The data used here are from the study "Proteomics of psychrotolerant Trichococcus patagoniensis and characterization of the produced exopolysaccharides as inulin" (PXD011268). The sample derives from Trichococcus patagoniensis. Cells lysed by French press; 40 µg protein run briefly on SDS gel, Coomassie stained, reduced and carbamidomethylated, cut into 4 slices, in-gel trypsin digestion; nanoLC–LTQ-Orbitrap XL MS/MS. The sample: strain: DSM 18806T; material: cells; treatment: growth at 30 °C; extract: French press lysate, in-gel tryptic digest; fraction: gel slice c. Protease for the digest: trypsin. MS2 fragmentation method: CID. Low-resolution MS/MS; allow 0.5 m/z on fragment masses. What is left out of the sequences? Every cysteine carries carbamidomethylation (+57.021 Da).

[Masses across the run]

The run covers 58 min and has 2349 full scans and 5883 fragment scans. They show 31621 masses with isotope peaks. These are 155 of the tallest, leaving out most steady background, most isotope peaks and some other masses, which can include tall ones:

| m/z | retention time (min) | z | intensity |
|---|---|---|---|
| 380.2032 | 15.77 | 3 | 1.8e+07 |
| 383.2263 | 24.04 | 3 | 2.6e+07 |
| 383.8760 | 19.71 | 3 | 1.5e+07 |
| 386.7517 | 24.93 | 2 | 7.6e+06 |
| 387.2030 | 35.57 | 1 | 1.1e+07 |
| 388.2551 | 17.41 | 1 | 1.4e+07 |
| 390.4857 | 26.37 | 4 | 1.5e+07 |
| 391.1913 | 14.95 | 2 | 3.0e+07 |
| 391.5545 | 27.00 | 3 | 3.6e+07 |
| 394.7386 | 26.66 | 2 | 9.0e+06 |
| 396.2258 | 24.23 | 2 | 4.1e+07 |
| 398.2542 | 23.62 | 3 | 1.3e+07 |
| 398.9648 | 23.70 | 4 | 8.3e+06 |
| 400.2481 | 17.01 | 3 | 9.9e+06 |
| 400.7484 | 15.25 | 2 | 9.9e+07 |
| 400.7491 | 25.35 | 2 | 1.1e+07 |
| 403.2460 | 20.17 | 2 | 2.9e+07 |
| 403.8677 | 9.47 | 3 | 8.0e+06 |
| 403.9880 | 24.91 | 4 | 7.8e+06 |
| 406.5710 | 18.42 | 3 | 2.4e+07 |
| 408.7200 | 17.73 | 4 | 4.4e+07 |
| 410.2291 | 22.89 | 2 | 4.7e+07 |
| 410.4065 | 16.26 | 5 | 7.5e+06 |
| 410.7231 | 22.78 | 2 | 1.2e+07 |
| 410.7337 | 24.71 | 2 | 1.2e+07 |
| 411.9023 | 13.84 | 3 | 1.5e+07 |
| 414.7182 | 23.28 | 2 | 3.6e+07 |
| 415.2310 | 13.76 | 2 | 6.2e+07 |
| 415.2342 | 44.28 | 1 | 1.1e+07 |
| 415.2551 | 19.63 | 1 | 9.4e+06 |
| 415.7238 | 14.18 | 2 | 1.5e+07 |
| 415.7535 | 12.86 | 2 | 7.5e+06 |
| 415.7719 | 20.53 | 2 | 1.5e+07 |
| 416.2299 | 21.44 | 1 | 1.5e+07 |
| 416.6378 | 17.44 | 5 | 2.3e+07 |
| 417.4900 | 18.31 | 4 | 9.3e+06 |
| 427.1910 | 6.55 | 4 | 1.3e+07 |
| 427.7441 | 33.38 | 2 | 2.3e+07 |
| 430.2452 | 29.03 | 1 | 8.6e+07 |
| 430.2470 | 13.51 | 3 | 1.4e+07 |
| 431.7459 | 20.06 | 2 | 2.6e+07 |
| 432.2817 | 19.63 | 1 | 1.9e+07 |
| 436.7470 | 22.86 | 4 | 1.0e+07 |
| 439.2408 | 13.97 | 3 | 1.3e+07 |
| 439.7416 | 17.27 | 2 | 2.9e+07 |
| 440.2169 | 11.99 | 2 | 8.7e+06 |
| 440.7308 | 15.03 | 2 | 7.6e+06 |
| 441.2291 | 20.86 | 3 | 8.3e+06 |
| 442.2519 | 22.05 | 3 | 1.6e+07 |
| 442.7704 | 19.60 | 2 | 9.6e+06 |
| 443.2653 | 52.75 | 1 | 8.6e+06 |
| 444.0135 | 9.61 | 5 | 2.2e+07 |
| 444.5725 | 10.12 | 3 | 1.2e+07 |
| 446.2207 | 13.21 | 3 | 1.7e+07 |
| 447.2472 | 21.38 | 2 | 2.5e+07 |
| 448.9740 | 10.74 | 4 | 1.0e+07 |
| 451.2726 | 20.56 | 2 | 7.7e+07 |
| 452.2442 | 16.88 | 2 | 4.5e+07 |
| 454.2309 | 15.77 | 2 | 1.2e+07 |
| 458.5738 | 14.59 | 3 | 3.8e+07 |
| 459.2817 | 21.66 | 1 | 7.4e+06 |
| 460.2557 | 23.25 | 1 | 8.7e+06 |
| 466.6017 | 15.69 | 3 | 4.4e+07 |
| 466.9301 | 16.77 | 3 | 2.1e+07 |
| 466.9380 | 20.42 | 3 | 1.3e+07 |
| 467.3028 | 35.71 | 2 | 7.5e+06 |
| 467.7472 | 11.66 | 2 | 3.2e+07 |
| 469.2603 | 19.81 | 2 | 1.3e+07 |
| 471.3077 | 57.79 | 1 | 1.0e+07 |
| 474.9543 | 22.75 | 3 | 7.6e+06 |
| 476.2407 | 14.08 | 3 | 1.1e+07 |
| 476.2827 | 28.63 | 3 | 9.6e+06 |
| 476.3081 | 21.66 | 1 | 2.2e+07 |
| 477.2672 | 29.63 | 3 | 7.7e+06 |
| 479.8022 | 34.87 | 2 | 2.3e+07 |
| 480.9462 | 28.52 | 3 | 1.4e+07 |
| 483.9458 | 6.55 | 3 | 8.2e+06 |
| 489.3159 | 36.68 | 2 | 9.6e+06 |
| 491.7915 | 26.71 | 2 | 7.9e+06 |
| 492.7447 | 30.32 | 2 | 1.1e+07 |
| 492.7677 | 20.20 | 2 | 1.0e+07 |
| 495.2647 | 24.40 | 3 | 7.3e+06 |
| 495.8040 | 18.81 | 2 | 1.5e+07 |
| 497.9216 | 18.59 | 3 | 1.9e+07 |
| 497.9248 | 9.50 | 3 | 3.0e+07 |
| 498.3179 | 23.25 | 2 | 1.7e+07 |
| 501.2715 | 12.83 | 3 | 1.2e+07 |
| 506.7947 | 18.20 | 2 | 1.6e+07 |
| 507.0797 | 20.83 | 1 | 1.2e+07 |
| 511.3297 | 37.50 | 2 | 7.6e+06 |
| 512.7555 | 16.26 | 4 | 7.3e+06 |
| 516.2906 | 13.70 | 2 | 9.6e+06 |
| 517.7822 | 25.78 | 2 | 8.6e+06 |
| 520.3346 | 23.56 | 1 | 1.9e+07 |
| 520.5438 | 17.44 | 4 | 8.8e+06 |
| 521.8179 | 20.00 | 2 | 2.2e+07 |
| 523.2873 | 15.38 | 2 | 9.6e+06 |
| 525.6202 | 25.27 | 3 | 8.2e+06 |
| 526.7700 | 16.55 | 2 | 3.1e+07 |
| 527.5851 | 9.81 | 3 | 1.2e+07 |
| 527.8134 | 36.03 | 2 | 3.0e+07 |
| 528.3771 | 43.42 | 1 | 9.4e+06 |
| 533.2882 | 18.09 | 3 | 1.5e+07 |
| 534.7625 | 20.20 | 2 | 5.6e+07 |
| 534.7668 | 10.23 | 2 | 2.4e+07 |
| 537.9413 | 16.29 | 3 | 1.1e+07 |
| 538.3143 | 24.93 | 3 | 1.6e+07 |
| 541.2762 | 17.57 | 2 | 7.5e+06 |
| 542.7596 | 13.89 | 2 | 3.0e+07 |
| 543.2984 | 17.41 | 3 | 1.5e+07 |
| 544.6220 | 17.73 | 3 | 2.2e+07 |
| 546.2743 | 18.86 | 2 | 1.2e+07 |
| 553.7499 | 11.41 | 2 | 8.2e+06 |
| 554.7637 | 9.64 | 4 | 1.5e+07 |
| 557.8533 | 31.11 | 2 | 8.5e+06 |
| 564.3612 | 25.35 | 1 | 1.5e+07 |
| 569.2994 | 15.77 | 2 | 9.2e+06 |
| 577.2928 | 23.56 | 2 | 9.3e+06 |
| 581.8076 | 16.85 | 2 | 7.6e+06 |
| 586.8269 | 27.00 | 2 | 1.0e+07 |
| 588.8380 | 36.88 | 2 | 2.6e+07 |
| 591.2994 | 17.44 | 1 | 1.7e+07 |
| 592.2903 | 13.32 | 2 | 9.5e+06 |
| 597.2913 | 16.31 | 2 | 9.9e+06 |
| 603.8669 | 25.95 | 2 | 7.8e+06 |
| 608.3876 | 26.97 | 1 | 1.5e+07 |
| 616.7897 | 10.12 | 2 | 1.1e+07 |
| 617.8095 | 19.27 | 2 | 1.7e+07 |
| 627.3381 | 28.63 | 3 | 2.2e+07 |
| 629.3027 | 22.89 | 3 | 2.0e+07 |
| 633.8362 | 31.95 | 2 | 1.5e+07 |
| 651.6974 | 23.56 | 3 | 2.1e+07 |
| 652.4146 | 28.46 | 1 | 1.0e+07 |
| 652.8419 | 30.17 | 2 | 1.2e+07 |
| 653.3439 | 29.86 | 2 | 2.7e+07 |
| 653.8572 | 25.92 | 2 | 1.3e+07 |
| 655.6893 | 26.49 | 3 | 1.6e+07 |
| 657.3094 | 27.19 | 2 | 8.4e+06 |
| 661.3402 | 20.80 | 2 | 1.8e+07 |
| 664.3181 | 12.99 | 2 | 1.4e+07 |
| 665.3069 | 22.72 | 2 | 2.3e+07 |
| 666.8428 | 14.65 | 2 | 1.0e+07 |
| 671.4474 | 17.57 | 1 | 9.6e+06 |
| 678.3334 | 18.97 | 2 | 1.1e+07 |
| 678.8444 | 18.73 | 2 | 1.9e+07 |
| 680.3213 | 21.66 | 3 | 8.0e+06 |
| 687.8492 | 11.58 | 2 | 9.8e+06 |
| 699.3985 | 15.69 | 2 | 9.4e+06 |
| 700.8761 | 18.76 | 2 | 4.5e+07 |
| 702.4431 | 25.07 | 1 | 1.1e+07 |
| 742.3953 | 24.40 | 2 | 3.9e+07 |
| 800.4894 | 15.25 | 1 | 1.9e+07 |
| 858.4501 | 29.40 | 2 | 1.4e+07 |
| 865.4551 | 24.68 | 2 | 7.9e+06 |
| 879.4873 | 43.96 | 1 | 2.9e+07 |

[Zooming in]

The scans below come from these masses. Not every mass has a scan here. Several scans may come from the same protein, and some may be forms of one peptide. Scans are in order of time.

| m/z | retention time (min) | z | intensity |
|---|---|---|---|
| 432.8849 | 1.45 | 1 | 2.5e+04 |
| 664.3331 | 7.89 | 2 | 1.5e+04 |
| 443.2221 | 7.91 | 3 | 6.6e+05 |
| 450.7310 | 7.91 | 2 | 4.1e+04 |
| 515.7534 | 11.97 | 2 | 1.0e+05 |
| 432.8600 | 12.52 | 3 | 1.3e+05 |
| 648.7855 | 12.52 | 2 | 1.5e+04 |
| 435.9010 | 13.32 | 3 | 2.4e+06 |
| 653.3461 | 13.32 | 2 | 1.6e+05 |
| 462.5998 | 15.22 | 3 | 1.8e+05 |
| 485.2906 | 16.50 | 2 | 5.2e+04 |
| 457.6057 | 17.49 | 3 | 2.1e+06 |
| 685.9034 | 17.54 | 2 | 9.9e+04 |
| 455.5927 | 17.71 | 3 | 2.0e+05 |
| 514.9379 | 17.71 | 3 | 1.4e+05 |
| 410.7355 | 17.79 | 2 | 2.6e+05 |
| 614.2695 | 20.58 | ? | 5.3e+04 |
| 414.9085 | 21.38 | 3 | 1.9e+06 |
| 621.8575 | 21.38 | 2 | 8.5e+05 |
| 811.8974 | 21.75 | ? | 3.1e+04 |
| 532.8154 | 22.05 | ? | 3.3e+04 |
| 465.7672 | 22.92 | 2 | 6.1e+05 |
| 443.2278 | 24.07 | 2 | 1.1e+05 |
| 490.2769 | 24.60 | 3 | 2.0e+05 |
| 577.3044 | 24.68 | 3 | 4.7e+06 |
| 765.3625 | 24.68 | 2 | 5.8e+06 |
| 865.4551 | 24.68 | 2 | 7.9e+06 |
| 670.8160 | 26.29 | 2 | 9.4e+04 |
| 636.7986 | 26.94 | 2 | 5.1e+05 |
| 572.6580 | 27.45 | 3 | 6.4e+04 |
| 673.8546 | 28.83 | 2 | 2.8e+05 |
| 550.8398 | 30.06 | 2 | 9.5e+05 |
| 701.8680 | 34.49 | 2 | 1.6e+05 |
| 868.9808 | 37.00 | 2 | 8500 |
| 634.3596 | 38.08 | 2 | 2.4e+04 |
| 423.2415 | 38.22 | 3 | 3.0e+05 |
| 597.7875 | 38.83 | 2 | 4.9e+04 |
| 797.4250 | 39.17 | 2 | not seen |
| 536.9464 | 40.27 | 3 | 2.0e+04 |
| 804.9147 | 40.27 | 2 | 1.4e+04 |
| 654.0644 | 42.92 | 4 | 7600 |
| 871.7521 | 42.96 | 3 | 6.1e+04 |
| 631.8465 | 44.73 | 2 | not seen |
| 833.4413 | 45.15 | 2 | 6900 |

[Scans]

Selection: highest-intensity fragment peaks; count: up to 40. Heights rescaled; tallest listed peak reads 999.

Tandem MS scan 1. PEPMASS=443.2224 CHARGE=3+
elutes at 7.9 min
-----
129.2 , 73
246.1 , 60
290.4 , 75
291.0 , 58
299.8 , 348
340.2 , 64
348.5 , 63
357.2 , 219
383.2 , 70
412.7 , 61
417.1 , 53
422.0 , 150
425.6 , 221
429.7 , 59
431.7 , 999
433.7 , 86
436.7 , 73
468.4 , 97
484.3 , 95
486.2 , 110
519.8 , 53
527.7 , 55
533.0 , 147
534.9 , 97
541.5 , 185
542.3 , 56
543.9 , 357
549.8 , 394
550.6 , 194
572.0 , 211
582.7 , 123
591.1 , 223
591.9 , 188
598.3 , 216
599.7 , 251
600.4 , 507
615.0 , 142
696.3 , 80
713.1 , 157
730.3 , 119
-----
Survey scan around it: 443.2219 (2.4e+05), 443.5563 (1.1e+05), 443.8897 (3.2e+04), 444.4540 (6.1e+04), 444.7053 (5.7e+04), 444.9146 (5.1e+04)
What each peak is: {"246.1": "y2", "299.8": "y5^2", "340.2": "b3-NH3", "357.2": "y6^2 or b3", "383.2": "y3", "412.7": "y7-H2O^2", "422.0": "y7^2", "484.3": "y4", "486.2": "b4 or y8^2", "534.9": "y9-H2O^2", "541.5": "b9^2", "543.9": "y9^2", "582.7": "b10-NH3^2 or b10-H2O^2", "591.1": "b10^2 or y10-H2O^2", "598.3": "y5", "600.4": "y10^2", "696.3": "y6-NH3", "730.3": "b6"}
Potential peptides:
  KLDEEDNTHVK (0.99)

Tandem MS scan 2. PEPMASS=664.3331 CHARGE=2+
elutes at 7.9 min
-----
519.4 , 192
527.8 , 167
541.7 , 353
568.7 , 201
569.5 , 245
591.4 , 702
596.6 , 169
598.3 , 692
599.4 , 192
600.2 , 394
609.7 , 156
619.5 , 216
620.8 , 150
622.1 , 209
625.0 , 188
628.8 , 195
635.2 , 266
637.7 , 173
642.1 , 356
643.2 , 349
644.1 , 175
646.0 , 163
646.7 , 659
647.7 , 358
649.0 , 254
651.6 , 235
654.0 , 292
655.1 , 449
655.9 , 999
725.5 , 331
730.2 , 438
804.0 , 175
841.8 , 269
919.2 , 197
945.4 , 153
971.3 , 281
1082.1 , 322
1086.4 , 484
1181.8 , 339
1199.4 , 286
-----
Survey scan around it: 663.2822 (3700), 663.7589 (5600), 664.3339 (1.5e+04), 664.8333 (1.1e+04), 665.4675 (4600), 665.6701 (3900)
Same neutral mass as scan 1, at another charge and at about the same time. Recurring here: scan 1's b6, b9^2, y5 and y10^2.
What each peak is: {"541.7": "b9^2", "591.4": "b10^2 or y10-H2O^2", "598.3": "y5", "599.4": "y5 iso1", "600.2": "y10^2", "655.1": "p-H2O^2", "730.2": "b6", "945.4": "b8", "971.3": "y8", "1086.4": "y9", "1199.4": "y10"}
Potential peptides:
  KLDEEDNTHVK (0.99)

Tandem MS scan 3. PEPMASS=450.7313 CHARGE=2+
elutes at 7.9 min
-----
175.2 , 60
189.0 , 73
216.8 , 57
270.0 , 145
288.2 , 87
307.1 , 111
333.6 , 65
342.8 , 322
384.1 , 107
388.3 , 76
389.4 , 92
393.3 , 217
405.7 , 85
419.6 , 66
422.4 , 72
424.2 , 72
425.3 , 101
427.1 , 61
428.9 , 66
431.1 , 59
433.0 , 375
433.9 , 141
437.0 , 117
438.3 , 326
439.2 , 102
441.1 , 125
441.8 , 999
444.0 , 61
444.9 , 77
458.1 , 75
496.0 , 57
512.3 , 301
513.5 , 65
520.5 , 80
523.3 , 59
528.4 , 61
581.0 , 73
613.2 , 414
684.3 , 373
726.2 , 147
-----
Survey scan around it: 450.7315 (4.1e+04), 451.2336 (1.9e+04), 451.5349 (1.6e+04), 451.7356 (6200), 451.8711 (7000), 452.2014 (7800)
What each peak is: {"175.2": "y1", "189.0": "a2", "270.0": "b3-H2O", "288.2": "y2", "307.1": "y5^2 or b6^2", "342.8": "y6^2", "393.3": "y7^2", "425.3": "y3", "441.8": "p-H2O^2", "512.3": "y4", "613.2": "b6 or y5", "684.3": "y6", "726.2": "b7"}
Potential peptides:
  DTATSHIR (0.99)

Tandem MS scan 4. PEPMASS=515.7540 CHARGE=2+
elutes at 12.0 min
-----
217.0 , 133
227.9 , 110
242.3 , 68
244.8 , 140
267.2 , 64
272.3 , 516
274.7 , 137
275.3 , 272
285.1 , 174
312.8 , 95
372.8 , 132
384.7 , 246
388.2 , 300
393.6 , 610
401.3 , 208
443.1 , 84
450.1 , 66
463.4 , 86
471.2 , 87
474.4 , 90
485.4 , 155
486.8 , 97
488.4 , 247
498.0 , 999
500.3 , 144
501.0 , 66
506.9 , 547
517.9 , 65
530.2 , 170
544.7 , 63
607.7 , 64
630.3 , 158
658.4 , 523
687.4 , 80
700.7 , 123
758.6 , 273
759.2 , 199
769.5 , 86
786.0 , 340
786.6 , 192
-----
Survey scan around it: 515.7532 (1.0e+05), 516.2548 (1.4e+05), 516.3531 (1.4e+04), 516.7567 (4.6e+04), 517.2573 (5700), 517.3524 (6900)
What each peak is: {"217.0": "a2", "272.3": "y2", "393.6": "y6^2", "401.3": "y3", "450.1": "y7^2", "501.0": "b4", "506.9": "p-H2O^2", "530.2": "y4", "630.3": "b5", "658.4": "y5", "759.2": "b6", "786.0": "y6"}
Potential peptides:
  MLQQEEPR (0.99)

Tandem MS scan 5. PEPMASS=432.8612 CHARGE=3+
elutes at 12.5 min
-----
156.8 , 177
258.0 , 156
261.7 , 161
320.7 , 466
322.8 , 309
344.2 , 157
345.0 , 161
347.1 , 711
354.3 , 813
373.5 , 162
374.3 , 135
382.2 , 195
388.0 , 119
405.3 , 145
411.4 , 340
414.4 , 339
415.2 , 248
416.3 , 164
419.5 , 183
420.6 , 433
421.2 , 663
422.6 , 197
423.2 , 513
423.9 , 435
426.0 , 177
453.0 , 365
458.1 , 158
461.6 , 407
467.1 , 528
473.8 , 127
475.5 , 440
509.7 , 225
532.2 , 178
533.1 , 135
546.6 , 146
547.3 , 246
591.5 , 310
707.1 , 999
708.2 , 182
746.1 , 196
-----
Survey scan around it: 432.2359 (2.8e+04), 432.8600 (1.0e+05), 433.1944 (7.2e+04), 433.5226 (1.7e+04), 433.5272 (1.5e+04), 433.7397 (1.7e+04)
What each peak is: {"347.1": "y3", "354.3": "b6^2", "475.5": "b8^2", "707.1": "b6", "708.2": "b6 iso1"}
Potential peptides:
  SKM[+15.9949]DDNGWTAR (0.90)

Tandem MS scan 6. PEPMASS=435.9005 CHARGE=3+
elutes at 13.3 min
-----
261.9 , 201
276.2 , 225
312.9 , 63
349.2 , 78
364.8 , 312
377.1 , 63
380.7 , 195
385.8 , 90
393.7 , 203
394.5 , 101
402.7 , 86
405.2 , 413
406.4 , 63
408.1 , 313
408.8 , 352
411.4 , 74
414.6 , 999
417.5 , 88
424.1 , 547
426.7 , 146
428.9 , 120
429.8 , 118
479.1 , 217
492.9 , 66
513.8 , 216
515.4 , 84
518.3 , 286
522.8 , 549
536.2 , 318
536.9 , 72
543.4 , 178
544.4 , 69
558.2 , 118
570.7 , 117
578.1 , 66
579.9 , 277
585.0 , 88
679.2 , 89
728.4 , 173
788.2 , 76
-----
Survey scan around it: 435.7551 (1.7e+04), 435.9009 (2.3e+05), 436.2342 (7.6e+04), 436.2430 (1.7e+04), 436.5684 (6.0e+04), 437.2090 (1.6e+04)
What each peak is: {"261.9": "b2", "276.2": "y2", "349.2": "b3", "364.8": "y6^2", "385.8": "b7-H2O^2", "405.2": "y3", "406.4": "y3 iso1", "428.9": "y7^2", "518.3": "y4", "522.8": "y9^2", "578.1": "b5", "579.9": "y10^2", "728.4": "y6"}
Potential peptides:
  M[+15.9949]NSTKPIIETR (0.99)

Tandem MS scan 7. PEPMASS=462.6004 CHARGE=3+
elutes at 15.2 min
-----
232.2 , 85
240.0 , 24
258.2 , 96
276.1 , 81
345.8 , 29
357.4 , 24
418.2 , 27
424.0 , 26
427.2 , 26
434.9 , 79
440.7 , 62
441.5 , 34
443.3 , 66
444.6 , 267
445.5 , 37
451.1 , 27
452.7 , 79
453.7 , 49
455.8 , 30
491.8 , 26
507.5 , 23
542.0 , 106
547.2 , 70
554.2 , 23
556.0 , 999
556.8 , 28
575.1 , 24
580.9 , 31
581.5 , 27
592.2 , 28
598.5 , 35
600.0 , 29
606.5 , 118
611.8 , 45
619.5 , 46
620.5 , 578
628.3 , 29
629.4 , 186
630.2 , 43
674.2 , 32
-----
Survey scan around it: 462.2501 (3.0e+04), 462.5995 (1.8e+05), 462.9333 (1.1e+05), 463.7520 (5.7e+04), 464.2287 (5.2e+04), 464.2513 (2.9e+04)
What each peak is: {"258.2": "b2", "276.1": "y2", "556.0": "b9^2", "606.5": "y10-H2O^2", "620.5": "b10^2"}
Potential peptides:
  RTVQLNRLEEK (0.99)

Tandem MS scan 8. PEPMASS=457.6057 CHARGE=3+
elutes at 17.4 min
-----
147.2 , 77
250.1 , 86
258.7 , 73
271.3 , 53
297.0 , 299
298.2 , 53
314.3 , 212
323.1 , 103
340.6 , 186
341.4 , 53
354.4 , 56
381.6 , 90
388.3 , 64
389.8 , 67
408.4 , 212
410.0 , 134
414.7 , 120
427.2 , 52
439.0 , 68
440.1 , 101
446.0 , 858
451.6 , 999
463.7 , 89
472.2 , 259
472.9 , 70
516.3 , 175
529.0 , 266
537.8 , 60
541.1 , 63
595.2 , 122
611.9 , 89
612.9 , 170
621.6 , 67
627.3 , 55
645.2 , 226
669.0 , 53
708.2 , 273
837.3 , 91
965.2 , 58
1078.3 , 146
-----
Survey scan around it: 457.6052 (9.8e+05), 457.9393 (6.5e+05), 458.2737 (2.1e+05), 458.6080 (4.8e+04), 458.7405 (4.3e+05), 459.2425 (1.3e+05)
What each peak is: {"147.2": "y1", "258.7": "y4^2", "297.0": "b3-H2O", "323.1": "y5^2", "388.3": "y3", "408.4": "y7^2", "410.0": "b4-H2O", "414.7": "y11^3", "451.6": "p-H2O^3", "463.7": "y8-NH3^2 or y8-H2O^2", "472.2": "y8^2", "516.3": "y4", "529.0": "y9^2", "595.2": "b6-H2O", "621.6": "y11^2", "627.3": "y5-H2O", "645.2": "y5", "708.2": "b7-H2O", "837.3": "b8-H2O"}
Potential peptides:
  EGQLKGIEQLKK (0.99)

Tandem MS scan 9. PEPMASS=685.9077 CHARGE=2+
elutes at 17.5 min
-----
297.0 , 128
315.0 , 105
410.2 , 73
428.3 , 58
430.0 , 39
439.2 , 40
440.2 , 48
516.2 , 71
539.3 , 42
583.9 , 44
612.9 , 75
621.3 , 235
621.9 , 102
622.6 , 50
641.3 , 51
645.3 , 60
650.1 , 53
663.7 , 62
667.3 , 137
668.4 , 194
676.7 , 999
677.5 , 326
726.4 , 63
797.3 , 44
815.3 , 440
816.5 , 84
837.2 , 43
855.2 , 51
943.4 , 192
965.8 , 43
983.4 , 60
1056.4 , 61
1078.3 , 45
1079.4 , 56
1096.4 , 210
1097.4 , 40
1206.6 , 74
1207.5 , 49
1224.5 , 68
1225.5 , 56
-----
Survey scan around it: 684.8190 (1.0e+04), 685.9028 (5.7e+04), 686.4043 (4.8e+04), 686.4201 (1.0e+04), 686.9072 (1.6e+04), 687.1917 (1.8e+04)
The same neutral mass as scan 8, at another charge and at about the same time. The peaks in common include that scan's y4, y5 and y11^2.
What each peak is: {"297.0": "b3-H2O", "315.0": "b3", "410.2": "b4-H2O", "516.2": "y4", "539.3": "b5-NH3", "621.3": "y11^2", "645.3": "y5", "676.7": "p-H2O^2", "726.4": "b7", "797.3": "y7-H2O", "815.3": "y7", "816.5": "y7 iso1", "855.2": "b8", "943.4": "y8", "983.4": "b9", "1056.4": "y9", "1078.3": "b10-H2O", "1079.4": "b10-NH3", "1096.4": "b10", "1097.4": "b10 iso1", "1206.6": "b11-H2O", "1224.5": "b11", "1225.5": "b11 iso1"}
Potential peptides:
  EGQLKGIEQLKK (0.99)

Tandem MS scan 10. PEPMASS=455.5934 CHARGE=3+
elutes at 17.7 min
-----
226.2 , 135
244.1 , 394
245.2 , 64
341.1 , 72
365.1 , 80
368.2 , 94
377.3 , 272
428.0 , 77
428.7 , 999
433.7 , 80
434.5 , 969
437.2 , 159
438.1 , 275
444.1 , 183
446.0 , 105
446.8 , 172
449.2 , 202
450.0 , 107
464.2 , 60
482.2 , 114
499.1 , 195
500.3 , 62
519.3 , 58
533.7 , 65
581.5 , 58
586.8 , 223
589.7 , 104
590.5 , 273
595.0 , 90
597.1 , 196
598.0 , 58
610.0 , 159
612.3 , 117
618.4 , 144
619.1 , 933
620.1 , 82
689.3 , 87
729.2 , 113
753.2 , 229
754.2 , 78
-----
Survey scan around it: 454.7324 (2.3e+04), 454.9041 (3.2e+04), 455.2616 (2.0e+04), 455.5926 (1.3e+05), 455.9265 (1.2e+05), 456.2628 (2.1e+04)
What each peak is: {"244.1": "y2", "341.1": "b7-H2O^2", "368.2": "b4-H2O or y6-H2O^2", "377.3": "y6^2", "433.7": "y7^2", "499.1": "b5", "500.3": "b5 iso1", "519.3": "y4", "533.7": "y9^2", "590.5": "y10^2", "610.0": "b11^2 or y11-H2O^2", "612.3": "b6", "619.1": "y11^2", "753.2": "y6", "754.2": "y6 iso1"}
Potential peptides:
  KGLSLISM[+15.9949]M[+15.9949]KPK (0.99)

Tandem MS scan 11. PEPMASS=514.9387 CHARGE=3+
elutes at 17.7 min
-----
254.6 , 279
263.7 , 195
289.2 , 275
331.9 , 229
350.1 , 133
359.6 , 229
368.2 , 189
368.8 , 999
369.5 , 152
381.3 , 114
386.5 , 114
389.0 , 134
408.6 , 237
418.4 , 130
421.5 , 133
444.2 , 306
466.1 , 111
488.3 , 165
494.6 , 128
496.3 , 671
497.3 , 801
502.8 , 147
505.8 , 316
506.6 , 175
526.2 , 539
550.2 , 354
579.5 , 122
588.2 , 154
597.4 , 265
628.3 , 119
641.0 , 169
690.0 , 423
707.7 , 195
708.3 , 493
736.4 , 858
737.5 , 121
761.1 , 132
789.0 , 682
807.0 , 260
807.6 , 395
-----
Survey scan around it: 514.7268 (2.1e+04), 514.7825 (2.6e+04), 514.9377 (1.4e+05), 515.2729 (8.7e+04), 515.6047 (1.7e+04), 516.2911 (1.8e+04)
What each peak is: none made
Potential peptides: none found

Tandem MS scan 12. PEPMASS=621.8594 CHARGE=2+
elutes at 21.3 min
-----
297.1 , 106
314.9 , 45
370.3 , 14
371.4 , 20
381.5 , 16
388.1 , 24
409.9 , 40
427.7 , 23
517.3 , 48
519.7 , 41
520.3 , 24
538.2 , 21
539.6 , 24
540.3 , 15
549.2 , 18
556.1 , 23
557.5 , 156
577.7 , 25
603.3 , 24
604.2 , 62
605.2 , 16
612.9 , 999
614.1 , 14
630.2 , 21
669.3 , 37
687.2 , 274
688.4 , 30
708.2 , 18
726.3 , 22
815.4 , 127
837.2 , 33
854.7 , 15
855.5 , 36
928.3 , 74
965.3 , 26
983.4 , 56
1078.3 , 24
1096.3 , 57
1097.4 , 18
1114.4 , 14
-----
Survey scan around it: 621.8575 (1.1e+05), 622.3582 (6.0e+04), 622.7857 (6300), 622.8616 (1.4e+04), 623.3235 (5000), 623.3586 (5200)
Relative to scan 8, this peptide measures about 128.09 Da lighter. Shifted by that mass, divided by the ion's charge: that scan's y4 to 388.1 (y3 here), y5 to 517.3 (y4 here), y11^2 to 557.5 (y10^2 here).
What each peak is: {"297.1": "b3-H2O", "314.9": "b3", "388.1": "y3", "409.9": "b4-H2O", "517.3": "y4", "538.2": "b5-H2O", "556.1": "b5", "557.5": "y10^2", "612.9": "p-H2O^2", "630.2": "y5", "669.3": "y6-H2O", "687.2": "y6", "688.4": "y6 iso1", "708.2": "b7-H2O", "726.3": "b7", "815.4": "y7", "837.2": "b8-H2O", "855.5": "b8", "928.3": "y8", "965.3": "b9-H2O", "983.4": "b9", "1078.3": "b10-H2O", "1096.3": "b10", "1097.4": "b10 iso1"}
Potential peptides:
  EGQLKGIEQLK (0.99)

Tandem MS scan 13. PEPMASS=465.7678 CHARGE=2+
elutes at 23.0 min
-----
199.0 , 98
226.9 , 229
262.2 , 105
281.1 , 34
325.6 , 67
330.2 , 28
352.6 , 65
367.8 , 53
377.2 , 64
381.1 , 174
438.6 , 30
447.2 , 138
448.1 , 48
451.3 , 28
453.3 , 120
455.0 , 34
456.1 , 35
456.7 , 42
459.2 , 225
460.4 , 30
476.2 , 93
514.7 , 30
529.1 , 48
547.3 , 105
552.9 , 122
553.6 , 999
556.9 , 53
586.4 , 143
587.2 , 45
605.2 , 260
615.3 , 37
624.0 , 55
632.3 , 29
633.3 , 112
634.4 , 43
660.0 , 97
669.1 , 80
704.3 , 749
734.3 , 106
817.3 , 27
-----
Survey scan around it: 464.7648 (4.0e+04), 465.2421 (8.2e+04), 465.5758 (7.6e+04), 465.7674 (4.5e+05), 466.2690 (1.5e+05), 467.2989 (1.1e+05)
What each peak is: {"199.0": "a2", "262.2": "y2", "377.2": "y3", "456.7": "p-H2O^2", "459.2": "y4-NH3", "476.2": "y4", "605.2": "y5", "669.1": "b6", "704.3": "y6", "817.3": "y7"}
Potential peptides:
  LLVEVDSR (0.99)

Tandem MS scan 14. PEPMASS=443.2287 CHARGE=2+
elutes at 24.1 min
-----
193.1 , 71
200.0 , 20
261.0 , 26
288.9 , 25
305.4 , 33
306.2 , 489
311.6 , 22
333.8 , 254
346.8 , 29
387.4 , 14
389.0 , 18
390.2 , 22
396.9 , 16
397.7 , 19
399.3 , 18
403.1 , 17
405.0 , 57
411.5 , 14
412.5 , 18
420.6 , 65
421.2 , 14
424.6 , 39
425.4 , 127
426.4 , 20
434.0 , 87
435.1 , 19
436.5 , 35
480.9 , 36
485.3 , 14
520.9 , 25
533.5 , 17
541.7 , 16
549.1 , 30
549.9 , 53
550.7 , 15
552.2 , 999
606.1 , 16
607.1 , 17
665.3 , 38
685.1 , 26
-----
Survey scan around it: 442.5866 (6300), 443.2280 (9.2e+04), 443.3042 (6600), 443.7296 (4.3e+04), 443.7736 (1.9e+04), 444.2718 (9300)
What each peak is: none made
Potential peptides: no reliable match

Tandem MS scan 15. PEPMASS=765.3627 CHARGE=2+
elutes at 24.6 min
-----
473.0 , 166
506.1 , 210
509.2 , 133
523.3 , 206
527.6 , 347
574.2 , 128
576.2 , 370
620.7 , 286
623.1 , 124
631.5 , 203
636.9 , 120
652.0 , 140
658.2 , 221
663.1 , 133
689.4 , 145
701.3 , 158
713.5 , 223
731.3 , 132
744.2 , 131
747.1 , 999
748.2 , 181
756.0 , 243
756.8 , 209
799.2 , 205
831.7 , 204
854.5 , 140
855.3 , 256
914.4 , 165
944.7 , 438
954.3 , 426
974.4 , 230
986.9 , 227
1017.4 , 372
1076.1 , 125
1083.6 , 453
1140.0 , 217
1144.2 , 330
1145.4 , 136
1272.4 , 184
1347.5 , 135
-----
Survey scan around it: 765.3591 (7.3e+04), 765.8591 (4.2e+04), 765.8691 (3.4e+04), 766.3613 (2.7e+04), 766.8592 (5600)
What each peak is: {"506.1": "y5-NH3", "523.3": "y5", "576.2": "b10^2", "636.9": "y11^2", "731.3": "b6", "799.2": "y7", "914.4": "y8", "1144.2": "y10", "1272.4": "y11"}
Potential peptides:
  EKQTEDYISGRFG (0.90)

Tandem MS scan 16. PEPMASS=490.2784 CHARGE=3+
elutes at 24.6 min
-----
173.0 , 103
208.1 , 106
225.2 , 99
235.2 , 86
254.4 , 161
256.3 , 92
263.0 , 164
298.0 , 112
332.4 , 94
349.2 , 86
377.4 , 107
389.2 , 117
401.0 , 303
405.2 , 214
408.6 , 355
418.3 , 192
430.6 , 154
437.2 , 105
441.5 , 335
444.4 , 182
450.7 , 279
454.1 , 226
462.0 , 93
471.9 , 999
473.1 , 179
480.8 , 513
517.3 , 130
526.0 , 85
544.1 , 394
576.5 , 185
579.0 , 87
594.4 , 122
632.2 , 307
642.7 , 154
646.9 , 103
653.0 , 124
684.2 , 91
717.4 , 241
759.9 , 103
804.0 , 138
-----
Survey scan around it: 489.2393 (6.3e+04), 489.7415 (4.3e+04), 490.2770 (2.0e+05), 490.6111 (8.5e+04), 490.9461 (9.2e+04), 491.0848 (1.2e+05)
What each peak is: {"405.2": "b8^2", "408.6": "y7^2", "418.3": "y3", "441.5": "b4"}
Potential peptides:
  TKNPIVGVELQDR (0.95)

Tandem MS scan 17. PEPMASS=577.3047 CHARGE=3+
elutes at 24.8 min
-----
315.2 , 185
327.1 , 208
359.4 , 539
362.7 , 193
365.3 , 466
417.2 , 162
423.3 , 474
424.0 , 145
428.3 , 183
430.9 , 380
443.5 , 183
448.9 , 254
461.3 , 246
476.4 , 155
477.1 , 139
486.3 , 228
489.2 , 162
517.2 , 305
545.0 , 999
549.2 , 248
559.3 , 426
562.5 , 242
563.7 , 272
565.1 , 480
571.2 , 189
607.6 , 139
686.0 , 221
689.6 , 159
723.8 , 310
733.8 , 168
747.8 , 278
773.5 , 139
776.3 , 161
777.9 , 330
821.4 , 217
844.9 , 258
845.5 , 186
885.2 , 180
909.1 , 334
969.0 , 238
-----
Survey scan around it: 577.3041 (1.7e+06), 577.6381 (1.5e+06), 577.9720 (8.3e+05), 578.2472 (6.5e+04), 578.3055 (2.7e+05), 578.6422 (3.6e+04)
What each peak is: {"359.4": "y3", "423.3": "y8^2", "443.5": "b10^2", "545.0": "y11^2", "723.8": "y15^2", "773.5": "y16^2", "845.5": "y8"}
Potential peptides:
  IAVLTSGGDAPGM[+15.9949]NAAIR (0.90)

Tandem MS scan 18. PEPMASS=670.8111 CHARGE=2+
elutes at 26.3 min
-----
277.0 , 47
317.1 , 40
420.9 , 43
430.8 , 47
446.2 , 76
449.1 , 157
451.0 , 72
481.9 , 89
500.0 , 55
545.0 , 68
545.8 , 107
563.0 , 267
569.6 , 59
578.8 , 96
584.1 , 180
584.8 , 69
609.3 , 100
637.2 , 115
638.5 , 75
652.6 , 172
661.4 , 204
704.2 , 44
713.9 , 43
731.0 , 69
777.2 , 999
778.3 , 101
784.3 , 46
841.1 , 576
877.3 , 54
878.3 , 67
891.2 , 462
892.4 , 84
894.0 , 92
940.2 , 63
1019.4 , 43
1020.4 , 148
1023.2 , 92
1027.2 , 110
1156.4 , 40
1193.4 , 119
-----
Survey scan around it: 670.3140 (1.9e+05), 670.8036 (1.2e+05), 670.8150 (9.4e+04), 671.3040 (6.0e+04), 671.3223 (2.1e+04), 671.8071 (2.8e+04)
What each peak is: {"451.0": "y3", "500.0": "b5", "569.6": "y9-H2O^2", "578.8": "y9^2", "637.2": "y4", "661.4": "p-H2O^2", "704.2": "b7", "784.3": "y5", "841.1": "y6", "940.2": "y7", "1019.4": "b9", "1027.2": "y8", "1156.4": "y9"}
Potential peptides:
  ALESVGM[+15.9949]WEM[+15.9949]R (0.90)
  GDFENPAYEGLK via the M+1 peak (0.05)
The evidence is split between these peptides.

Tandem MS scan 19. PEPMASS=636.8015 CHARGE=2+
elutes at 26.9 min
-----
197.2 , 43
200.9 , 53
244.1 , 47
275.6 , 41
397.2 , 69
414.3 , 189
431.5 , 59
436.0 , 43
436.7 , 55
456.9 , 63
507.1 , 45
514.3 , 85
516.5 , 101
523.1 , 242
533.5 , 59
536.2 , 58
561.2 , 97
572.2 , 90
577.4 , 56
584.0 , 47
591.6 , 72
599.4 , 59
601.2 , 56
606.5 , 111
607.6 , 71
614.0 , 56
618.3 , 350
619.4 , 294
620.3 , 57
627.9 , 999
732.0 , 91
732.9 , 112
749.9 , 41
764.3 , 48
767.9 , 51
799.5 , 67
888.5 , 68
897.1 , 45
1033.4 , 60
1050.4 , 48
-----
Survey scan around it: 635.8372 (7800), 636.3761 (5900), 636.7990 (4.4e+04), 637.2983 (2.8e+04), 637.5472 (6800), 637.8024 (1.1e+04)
What each peak is: {"523.1": "y5", "618.3": "y6-H2O", "627.9": "p-H2O^2", "799.5": "y7", "1033.4": "b9-NH3", "1050.4": "b9"}
Potential peptides:
  QTEDYISGRFG (0.99)

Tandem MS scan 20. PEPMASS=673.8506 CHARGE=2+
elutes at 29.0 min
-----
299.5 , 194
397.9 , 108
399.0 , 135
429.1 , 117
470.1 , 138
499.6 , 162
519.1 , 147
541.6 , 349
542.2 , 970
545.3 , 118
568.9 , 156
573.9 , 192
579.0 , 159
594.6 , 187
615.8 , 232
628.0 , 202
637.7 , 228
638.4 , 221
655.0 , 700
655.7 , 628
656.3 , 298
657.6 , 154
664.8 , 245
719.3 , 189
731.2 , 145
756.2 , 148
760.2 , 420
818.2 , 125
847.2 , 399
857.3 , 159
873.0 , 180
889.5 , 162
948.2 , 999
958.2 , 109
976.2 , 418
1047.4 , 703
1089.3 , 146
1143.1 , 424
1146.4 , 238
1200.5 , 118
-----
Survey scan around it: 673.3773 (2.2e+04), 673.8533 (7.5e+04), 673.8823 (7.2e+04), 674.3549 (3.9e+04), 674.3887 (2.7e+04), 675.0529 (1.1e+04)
What each peak is: {"399.0": "b4", "519.1": "y4", "573.9": "y11^2", "664.8": "p-H2O^2", "731.2": "b8", "760.2": "y7", "847.2": "y8", "948.2": "y9", "1047.4": "y10", "1146.4": "y11", "1200.5": "b12"}
Potential peptides:
  SLVVTSSGPWEGK (0.99)

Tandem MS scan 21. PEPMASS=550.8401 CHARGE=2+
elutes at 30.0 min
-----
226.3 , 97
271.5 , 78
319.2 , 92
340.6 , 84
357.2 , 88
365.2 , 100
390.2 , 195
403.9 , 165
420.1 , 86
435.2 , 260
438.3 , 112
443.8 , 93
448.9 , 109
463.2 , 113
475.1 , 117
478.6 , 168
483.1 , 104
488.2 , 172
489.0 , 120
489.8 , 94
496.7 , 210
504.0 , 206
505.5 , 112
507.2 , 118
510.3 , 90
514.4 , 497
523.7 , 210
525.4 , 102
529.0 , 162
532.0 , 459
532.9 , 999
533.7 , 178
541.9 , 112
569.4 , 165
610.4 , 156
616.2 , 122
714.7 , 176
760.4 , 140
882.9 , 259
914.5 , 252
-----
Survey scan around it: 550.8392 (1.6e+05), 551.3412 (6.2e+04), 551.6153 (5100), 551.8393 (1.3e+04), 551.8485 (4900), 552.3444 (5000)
What each peak is: none made
Potential peptides: no confident match

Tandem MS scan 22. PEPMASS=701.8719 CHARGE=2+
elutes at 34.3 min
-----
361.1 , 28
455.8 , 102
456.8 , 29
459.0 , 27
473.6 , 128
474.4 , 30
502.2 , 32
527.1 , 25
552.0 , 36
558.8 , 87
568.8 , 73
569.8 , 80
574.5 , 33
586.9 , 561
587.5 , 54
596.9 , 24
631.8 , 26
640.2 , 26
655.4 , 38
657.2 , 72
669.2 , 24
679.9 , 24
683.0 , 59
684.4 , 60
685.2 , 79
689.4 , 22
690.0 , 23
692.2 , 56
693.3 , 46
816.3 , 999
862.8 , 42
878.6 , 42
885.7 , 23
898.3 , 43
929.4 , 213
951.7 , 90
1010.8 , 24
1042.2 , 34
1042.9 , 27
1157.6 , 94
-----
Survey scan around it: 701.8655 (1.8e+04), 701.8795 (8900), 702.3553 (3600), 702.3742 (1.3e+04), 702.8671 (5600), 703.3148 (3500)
What each peak is: {"361.1": "b3", "586.9": "b5", "684.4": "b6", "816.3": "y8", "898.3": "b8", "929.4": "y9", "1157.6": "y11"}
Potential peptides:
  MNDLIPDVTVTGK (0.99)

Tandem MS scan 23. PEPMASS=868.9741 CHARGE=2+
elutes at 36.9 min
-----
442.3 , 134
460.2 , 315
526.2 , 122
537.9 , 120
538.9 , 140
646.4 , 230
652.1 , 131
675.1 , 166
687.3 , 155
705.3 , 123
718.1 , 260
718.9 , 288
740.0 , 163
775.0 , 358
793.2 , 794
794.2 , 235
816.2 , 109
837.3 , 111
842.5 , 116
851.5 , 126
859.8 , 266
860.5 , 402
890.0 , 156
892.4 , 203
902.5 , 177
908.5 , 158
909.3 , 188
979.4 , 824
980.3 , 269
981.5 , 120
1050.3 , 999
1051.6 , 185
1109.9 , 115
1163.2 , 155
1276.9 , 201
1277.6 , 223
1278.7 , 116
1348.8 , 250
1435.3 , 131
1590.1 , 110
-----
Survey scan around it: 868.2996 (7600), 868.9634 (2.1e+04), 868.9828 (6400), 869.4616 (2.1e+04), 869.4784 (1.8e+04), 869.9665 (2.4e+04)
What each peak is: {"442.3": "b5-H2O or y4-H2O", "460.2": "y4 or b5", "646.4": "y6", "675.1": "y13^2", "687.3": "b7", "775.0": "y15^2", "793.2": "y7", "794.2": "y7 iso1", "859.8": "p-H2O^2", "892.4": "y8", "979.4": "y9", "980.3": "y9 iso1", "1050.3": "y10", "1277.6": "y12 or b13", "1348.8": "y13"}
Potential peptides:
  STISANLASVFADQGKK (0.90)

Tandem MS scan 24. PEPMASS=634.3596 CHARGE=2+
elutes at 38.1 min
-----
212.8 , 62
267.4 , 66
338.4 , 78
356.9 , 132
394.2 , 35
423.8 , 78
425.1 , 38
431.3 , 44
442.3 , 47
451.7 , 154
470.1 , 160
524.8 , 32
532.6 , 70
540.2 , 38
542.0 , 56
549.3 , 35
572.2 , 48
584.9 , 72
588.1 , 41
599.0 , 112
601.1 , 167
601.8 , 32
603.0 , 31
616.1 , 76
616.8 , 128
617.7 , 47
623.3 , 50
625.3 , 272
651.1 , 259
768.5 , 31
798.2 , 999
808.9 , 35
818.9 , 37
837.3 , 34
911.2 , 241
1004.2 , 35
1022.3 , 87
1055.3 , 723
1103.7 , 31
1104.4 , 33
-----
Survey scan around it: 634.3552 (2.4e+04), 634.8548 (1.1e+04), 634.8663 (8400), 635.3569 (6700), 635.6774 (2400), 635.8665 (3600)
What each peak is: {"212.8": "b2", "356.9": "b4", "431.3": "y4", "470.1": "b5", "584.9": "y11^2", "599.0": "b6-H2O", "625.3": "p-H2O^2", "651.1": "y6", "798.2": "y7", "837.3": "b8", "911.2": "y8", "1004.2": "b10-H2O", "1022.3": "b10", "1055.3": "y10", "1104.4": "b11-NH3"}
Potential peptides:
  VLGSIFGYNAVK (0.99)

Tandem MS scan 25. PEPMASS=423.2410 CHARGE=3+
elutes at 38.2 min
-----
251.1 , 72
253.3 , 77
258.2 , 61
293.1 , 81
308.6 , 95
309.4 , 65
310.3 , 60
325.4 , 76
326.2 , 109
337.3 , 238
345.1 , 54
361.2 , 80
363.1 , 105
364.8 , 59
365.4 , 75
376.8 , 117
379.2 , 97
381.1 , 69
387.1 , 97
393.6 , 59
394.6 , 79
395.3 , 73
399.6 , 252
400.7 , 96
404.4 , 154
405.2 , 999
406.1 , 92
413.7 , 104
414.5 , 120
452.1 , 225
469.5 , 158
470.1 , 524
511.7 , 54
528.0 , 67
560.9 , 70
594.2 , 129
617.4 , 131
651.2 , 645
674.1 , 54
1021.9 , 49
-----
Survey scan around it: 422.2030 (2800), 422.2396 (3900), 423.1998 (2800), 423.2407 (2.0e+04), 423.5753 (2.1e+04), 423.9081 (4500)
What each peak is: {"326.2": "y6^2", "399.6": "y7^2", "452.1": "b5-H2O", "470.1": "b5", "511.7": "b10^2", "594.2": "y5", "617.4": "b6", "651.2": "y6", "674.1": "b7"}
Potential peptides:
  VLGSIFGYNAVK (0.90)

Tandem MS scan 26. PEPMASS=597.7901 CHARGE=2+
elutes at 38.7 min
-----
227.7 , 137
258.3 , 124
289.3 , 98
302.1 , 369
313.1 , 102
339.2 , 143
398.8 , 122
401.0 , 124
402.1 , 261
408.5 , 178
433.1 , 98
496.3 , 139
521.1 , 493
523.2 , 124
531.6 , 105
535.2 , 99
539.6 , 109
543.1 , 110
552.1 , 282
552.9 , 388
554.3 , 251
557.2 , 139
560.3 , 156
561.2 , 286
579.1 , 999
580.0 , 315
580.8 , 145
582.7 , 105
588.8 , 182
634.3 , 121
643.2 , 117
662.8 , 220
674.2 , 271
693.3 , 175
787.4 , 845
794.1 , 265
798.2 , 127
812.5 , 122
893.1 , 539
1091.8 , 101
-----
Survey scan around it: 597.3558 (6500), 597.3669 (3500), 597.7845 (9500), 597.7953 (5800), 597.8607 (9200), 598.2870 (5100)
What each peak is: {"302.1": "b2", "401.0": "b3", "521.1": "y4", "543.1": "b4-H2O", "561.2": "b4", "588.8": "p-H2O^2", "634.3": "y5", "674.2": "b5", "787.4": "b6", "794.1": "y6", "893.1": "y7"}
Potential peptides:
  DWVCLICTK (0.98)

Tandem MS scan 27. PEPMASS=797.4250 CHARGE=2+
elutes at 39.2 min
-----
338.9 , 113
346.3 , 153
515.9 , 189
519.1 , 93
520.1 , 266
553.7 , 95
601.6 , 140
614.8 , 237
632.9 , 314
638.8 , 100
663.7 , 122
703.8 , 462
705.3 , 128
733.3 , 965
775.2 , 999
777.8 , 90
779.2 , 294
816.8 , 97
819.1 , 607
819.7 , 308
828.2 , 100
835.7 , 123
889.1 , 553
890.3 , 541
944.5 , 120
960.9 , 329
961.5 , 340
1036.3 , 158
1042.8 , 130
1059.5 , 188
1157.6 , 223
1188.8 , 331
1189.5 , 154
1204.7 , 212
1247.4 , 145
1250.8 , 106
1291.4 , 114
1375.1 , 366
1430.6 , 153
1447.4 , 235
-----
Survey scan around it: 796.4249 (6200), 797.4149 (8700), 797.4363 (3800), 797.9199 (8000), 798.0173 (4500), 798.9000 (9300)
What each peak is: {"519.1": "y5-H2O", "520.1": "b5", "632.9": "b6", "705.3": "y7", "775.2": "b8", "819.1": "y8", "889.1": "b9", "890.3": "y9", "961.5": "y10", "1189.5": "y12", "1291.4": "b13", "1430.6": "b15-NH3", "1447.4": "b15"}
Potential peptides:
  ASFVDIAANPAFSGVK (0.99)

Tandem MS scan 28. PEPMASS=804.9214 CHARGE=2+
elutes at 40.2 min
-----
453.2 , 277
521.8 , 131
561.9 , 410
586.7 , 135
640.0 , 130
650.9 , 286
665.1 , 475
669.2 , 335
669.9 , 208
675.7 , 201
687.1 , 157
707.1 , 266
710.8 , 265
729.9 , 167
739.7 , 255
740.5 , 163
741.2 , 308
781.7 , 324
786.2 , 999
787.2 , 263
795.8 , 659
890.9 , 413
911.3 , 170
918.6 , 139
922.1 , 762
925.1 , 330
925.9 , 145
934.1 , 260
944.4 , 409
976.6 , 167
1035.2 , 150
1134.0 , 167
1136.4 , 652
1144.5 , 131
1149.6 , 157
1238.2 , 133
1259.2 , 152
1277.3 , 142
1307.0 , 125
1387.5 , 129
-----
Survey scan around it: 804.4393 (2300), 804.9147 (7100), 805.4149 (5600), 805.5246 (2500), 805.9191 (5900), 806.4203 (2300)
Relative to scan 23, this peptide measures about 128.11 Da lighter. Shared peaks include scan 23's b7. Moved by the same mass, divided by the ion's charge: scan 23's y7 to 665.1 (y6 here), y10 to 922.1 (y9 here), y15^2 to 710.8 (y14^2 here).
What each peak is: {"665.1": "y6", "669.2": "b7-H2O", "687.1": "b7", "710.8": "y14^2", "795.8": "p-H2O^2", "922.1": "y9", "944.4": "b10", "1035.2": "y10", "1144.5": "b12-H2O", "1149.6": "y11", "1277.3": "b13", "1387.5": "b14-H2O"}
Potential peptides:
  STISANLASVFADQGK (0.90)

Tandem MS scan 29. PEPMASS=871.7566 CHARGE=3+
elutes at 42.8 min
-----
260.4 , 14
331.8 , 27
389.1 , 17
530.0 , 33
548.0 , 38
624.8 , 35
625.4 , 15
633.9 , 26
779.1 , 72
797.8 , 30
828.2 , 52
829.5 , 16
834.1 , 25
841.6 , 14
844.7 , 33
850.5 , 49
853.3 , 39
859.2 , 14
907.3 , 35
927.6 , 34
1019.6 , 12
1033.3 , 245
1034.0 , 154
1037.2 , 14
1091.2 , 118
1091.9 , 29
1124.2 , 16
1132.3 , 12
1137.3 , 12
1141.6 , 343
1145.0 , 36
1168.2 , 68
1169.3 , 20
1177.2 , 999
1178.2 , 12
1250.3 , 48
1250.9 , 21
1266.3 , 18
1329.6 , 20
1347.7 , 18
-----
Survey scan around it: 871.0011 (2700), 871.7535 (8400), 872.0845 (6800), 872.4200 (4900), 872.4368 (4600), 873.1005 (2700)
What each peak is: {"331.8": "b3", "530.0": "b5-H2O", "548.0": "b5", "834.1": "y22^3", "927.6": "y16^2", "1033.3": "y18^2", "1091.2": "y19^2 or a10", "1141.6": "y20^2", "1177.2": "y21^2", "1250.3": "y22^2", "1266.3": "y11"}
Potential peptides:
  IFATDPDLFVLDEPTTGM[+15.9949]DKESR (0.99)

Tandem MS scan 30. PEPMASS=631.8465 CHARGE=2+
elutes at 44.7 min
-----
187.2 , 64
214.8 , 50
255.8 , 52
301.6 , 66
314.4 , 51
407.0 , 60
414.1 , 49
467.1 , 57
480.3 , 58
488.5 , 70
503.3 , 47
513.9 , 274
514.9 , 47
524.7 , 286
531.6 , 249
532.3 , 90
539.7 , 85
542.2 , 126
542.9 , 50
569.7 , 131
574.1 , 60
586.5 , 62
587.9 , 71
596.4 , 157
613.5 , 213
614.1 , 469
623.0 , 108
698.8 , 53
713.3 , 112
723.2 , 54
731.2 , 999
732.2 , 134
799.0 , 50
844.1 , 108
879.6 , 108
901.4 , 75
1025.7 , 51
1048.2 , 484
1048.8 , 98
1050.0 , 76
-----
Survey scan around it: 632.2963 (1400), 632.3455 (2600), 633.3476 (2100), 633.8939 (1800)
What each peak is: {"187.2": "a2", "524.7": "y10^2", "532.3": "b5", "623.0": "p-H2O^2", "713.3": "y7-H2O", "731.2": "y7", "732.2": "y7 iso1", "844.1": "y8", "901.4": "y9", "1048.2": "y10"}
Potential peptides:
  TIFGIPGMEGLK (0.90)

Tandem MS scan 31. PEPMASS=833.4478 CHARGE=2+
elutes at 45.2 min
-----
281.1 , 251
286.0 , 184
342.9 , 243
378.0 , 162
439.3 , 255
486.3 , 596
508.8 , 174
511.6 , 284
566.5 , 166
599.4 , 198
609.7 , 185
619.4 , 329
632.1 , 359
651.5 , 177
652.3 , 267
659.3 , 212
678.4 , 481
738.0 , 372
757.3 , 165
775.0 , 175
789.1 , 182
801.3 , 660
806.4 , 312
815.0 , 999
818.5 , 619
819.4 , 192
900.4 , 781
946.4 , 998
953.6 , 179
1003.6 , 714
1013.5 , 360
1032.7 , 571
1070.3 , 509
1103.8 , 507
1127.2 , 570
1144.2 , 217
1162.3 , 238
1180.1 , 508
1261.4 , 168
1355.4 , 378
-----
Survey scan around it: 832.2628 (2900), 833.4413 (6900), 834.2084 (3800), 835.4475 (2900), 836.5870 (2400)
What each peak is: {"486.3": "y4", "599.4": "y5", "678.4": "y13^2", "801.3": "y7", "900.4": "y8", "1013.5": "y9", "1070.3": "y10", "1127.2": "y11", "1162.3": "b11-H2O", "1180.1": "b11", "1355.4": "y13"}
Potential peptides:
  FYLDGGIVDSLPIEK (0.99)

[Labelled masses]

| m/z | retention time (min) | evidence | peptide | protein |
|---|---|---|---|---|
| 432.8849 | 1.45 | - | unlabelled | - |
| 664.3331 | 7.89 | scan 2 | KLDEEDNTHVK | Zinc transport system ATP-binding protein (A0A2T5IPB9) |
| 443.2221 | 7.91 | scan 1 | KLDEEDNTHVK | Zinc transport system ATP-binding protein (A0A2T5IPB9) |
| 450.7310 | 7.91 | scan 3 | DTATSHIR | pfkA |
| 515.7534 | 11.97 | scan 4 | MLQQEEPR | gmd |
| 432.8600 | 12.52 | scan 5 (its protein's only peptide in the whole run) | SKM[+15.9949]DDNGWTAR | map (rests on one peptide) |
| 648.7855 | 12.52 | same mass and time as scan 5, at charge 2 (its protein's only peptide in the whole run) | SKM[+15.9949]DDNGWTAR | map (rests on one peptide) |
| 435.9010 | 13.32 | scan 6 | M[+15.9949]NSTKPIIETR | Phosphate ABC transporter ATP-binding protein (PhoT family) (A0A2T5IMF9) |
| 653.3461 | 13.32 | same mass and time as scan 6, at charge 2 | M[+15.9949]NSTKPIIETR | Phosphate ABC transporter ATP-binding protein (PhoT family) (A0A2T5IMF9) |
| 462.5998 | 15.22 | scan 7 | RTVQLNRLEEK | tRNA1(Val) A37 N6-methylase TrmN6 (A0A2T5IFV5) |
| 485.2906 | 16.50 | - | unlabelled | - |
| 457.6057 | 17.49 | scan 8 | EGQLKGIEQLKK | pfkA |
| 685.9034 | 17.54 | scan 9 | EGQLKGIEQLKK | pfkA |
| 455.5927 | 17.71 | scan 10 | KGLSLISM[+15.9949]M[+15.9949]KPK | Tyrosine-protein kinase CpsD (A0A2T5IQE0) |
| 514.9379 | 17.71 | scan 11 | unlabelled | - |
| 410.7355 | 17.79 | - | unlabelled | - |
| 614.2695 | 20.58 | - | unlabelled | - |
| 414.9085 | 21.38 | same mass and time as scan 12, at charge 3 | EGQLKGIEQLK | pfkA |
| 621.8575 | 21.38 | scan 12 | EGQLKGIEQLK | pfkA |
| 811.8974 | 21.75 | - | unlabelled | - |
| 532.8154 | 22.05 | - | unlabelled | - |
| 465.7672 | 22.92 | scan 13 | LLVEVDSR | gmd |
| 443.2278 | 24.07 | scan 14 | unlabelled | - |
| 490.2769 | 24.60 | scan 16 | TKNPIVGVELQDR | tRNA1(Val) A37 N6-methylase TrmN6 (A0A2T5IFV5) |
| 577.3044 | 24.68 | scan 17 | IAVLTSGGDAPGM[+15.9949]NAAIR | pfkA |
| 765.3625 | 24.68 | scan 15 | EKQTEDYISGRFG | Phosphate ABC transporter ATP-binding protein (PhoT family) (A0A2T5IMF9) |
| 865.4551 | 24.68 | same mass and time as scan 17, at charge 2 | IAVLTSGGDAPGM[+15.9949]NAAIR | pfkA |
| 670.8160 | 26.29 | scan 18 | ALESVGM[+15.9949]WEM[+15.9949]R | Zinc transport system ATP-binding protein (A0A2T5IPB9) |
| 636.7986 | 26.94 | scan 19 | QTEDYISGRFG | Phosphate ABC transporter ATP-binding protein (PhoT family) (A0A2T5IMF9) |
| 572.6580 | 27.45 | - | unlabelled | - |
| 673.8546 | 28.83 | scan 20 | SLVVTSSGPWEGK | Tyrosine-protein kinase CpsD (A0A2T5IQE0) |
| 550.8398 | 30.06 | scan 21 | unlabelled | - |
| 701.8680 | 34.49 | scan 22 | MNDLIPDVTVTGK | Phosphate ABC transporter ATP-binding protein (PhoT family) (A0A2T5IMF9) |
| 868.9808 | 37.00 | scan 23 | STISANLASVFADQGKK | Tyrosine-protein kinase CpsD (A0A2T5IQE0) |
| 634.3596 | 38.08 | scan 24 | VLGSIFGYNAVK | pfkA |
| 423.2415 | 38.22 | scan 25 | VLGSIFGYNAVK | pfkA |
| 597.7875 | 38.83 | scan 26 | DWVCLICTK | prmA |
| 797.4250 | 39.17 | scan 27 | ASFVDIAANPAFSGVK | Putative patatin/cPLA2 family phospholipase (A0A2T5IKX4) |
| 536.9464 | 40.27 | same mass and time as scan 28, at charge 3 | STISANLASVFADQGK | Tyrosine-protein kinase CpsD (A0A2T5IQE0) |
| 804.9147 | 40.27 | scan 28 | STISANLASVFADQGK | Tyrosine-protein kinase CpsD (A0A2T5IQE0) |
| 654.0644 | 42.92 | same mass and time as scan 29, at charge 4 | IFATDPDLFVLDEPTTGM[+15.9949]DKESR | Zinc transport system ATP-binding protein (A0A2T5IPB9) |
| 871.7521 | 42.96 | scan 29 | IFATDPDLFVLDEPTTGM[+15.9949]DKESR | Zinc transport system ATP-binding protein (A0A2T5IPB9) |
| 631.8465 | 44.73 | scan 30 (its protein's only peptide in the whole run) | TIFGIPGMEGLK | HAD superfamily hydrolase (TIGR01549 family) (A0A2T5IAZ8) (rests on one peptide) |
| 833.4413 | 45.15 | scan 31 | FYLDGGIVDSLPIEK | Putative patatin/cPLA2 family phospholipase (A0A2T5IKX4) |

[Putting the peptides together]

- Scans 1, 2, 18 and 29: 3 peptides of Zinc transport system ATP-binding protein (C8U37_10355, A0A2T5IPB9). These scans cover residues 109-119, 121-131 and 151-173 of its 235 residues.
- Scans 3, 8, 9, 12, 17, 24 and 25: 5 peptides of ATP-dependent 6-phosphofructokinase (pfkA, A0A2T5ILH8). These scans cover residues 4-21, 80-91, 155-162 and 262-273 of its 320 residues.
- Scans 4 and 13: 2 peptides of GDP-mannose 4,6-dehydratase (gmd, A0A2T5IQ36). These scans cover residues 238-245 and 291-298 of its 355 residues.
- Scans 6, 15, 19 and 22: 4 peptides of Phosphate ABC transporter ATP-binding protein (PhoT family) (C8U37_106144, A0A2T5IMF9). These scans cover residues 1-11, 56-68 and 242-254 of its 254 residues.
- Scans 7 and 16: 2 peptides of tRNA1(Val) A37 N6-methylase TrmN6 (C8U37_11610, A0A2T5IFV5). These scans cover residues 69-81 and 88-98 of its 250 residues.
- Scans 10, 20, 23 and 28: 4 peptides of Tyrosine-protein kinase CpsD (C8U37_102132, A0A2T5IQE0). These scans cover residues 18-29 and 54-83 of its 252 residues.
- Scans 27 and 31: 2 peptides of Putative patatin/cPLA2 family phospholipase (C8U37_10845, A0A2T5IKX4). These scans cover residues 62-77 and 163-177 of its 289 residues.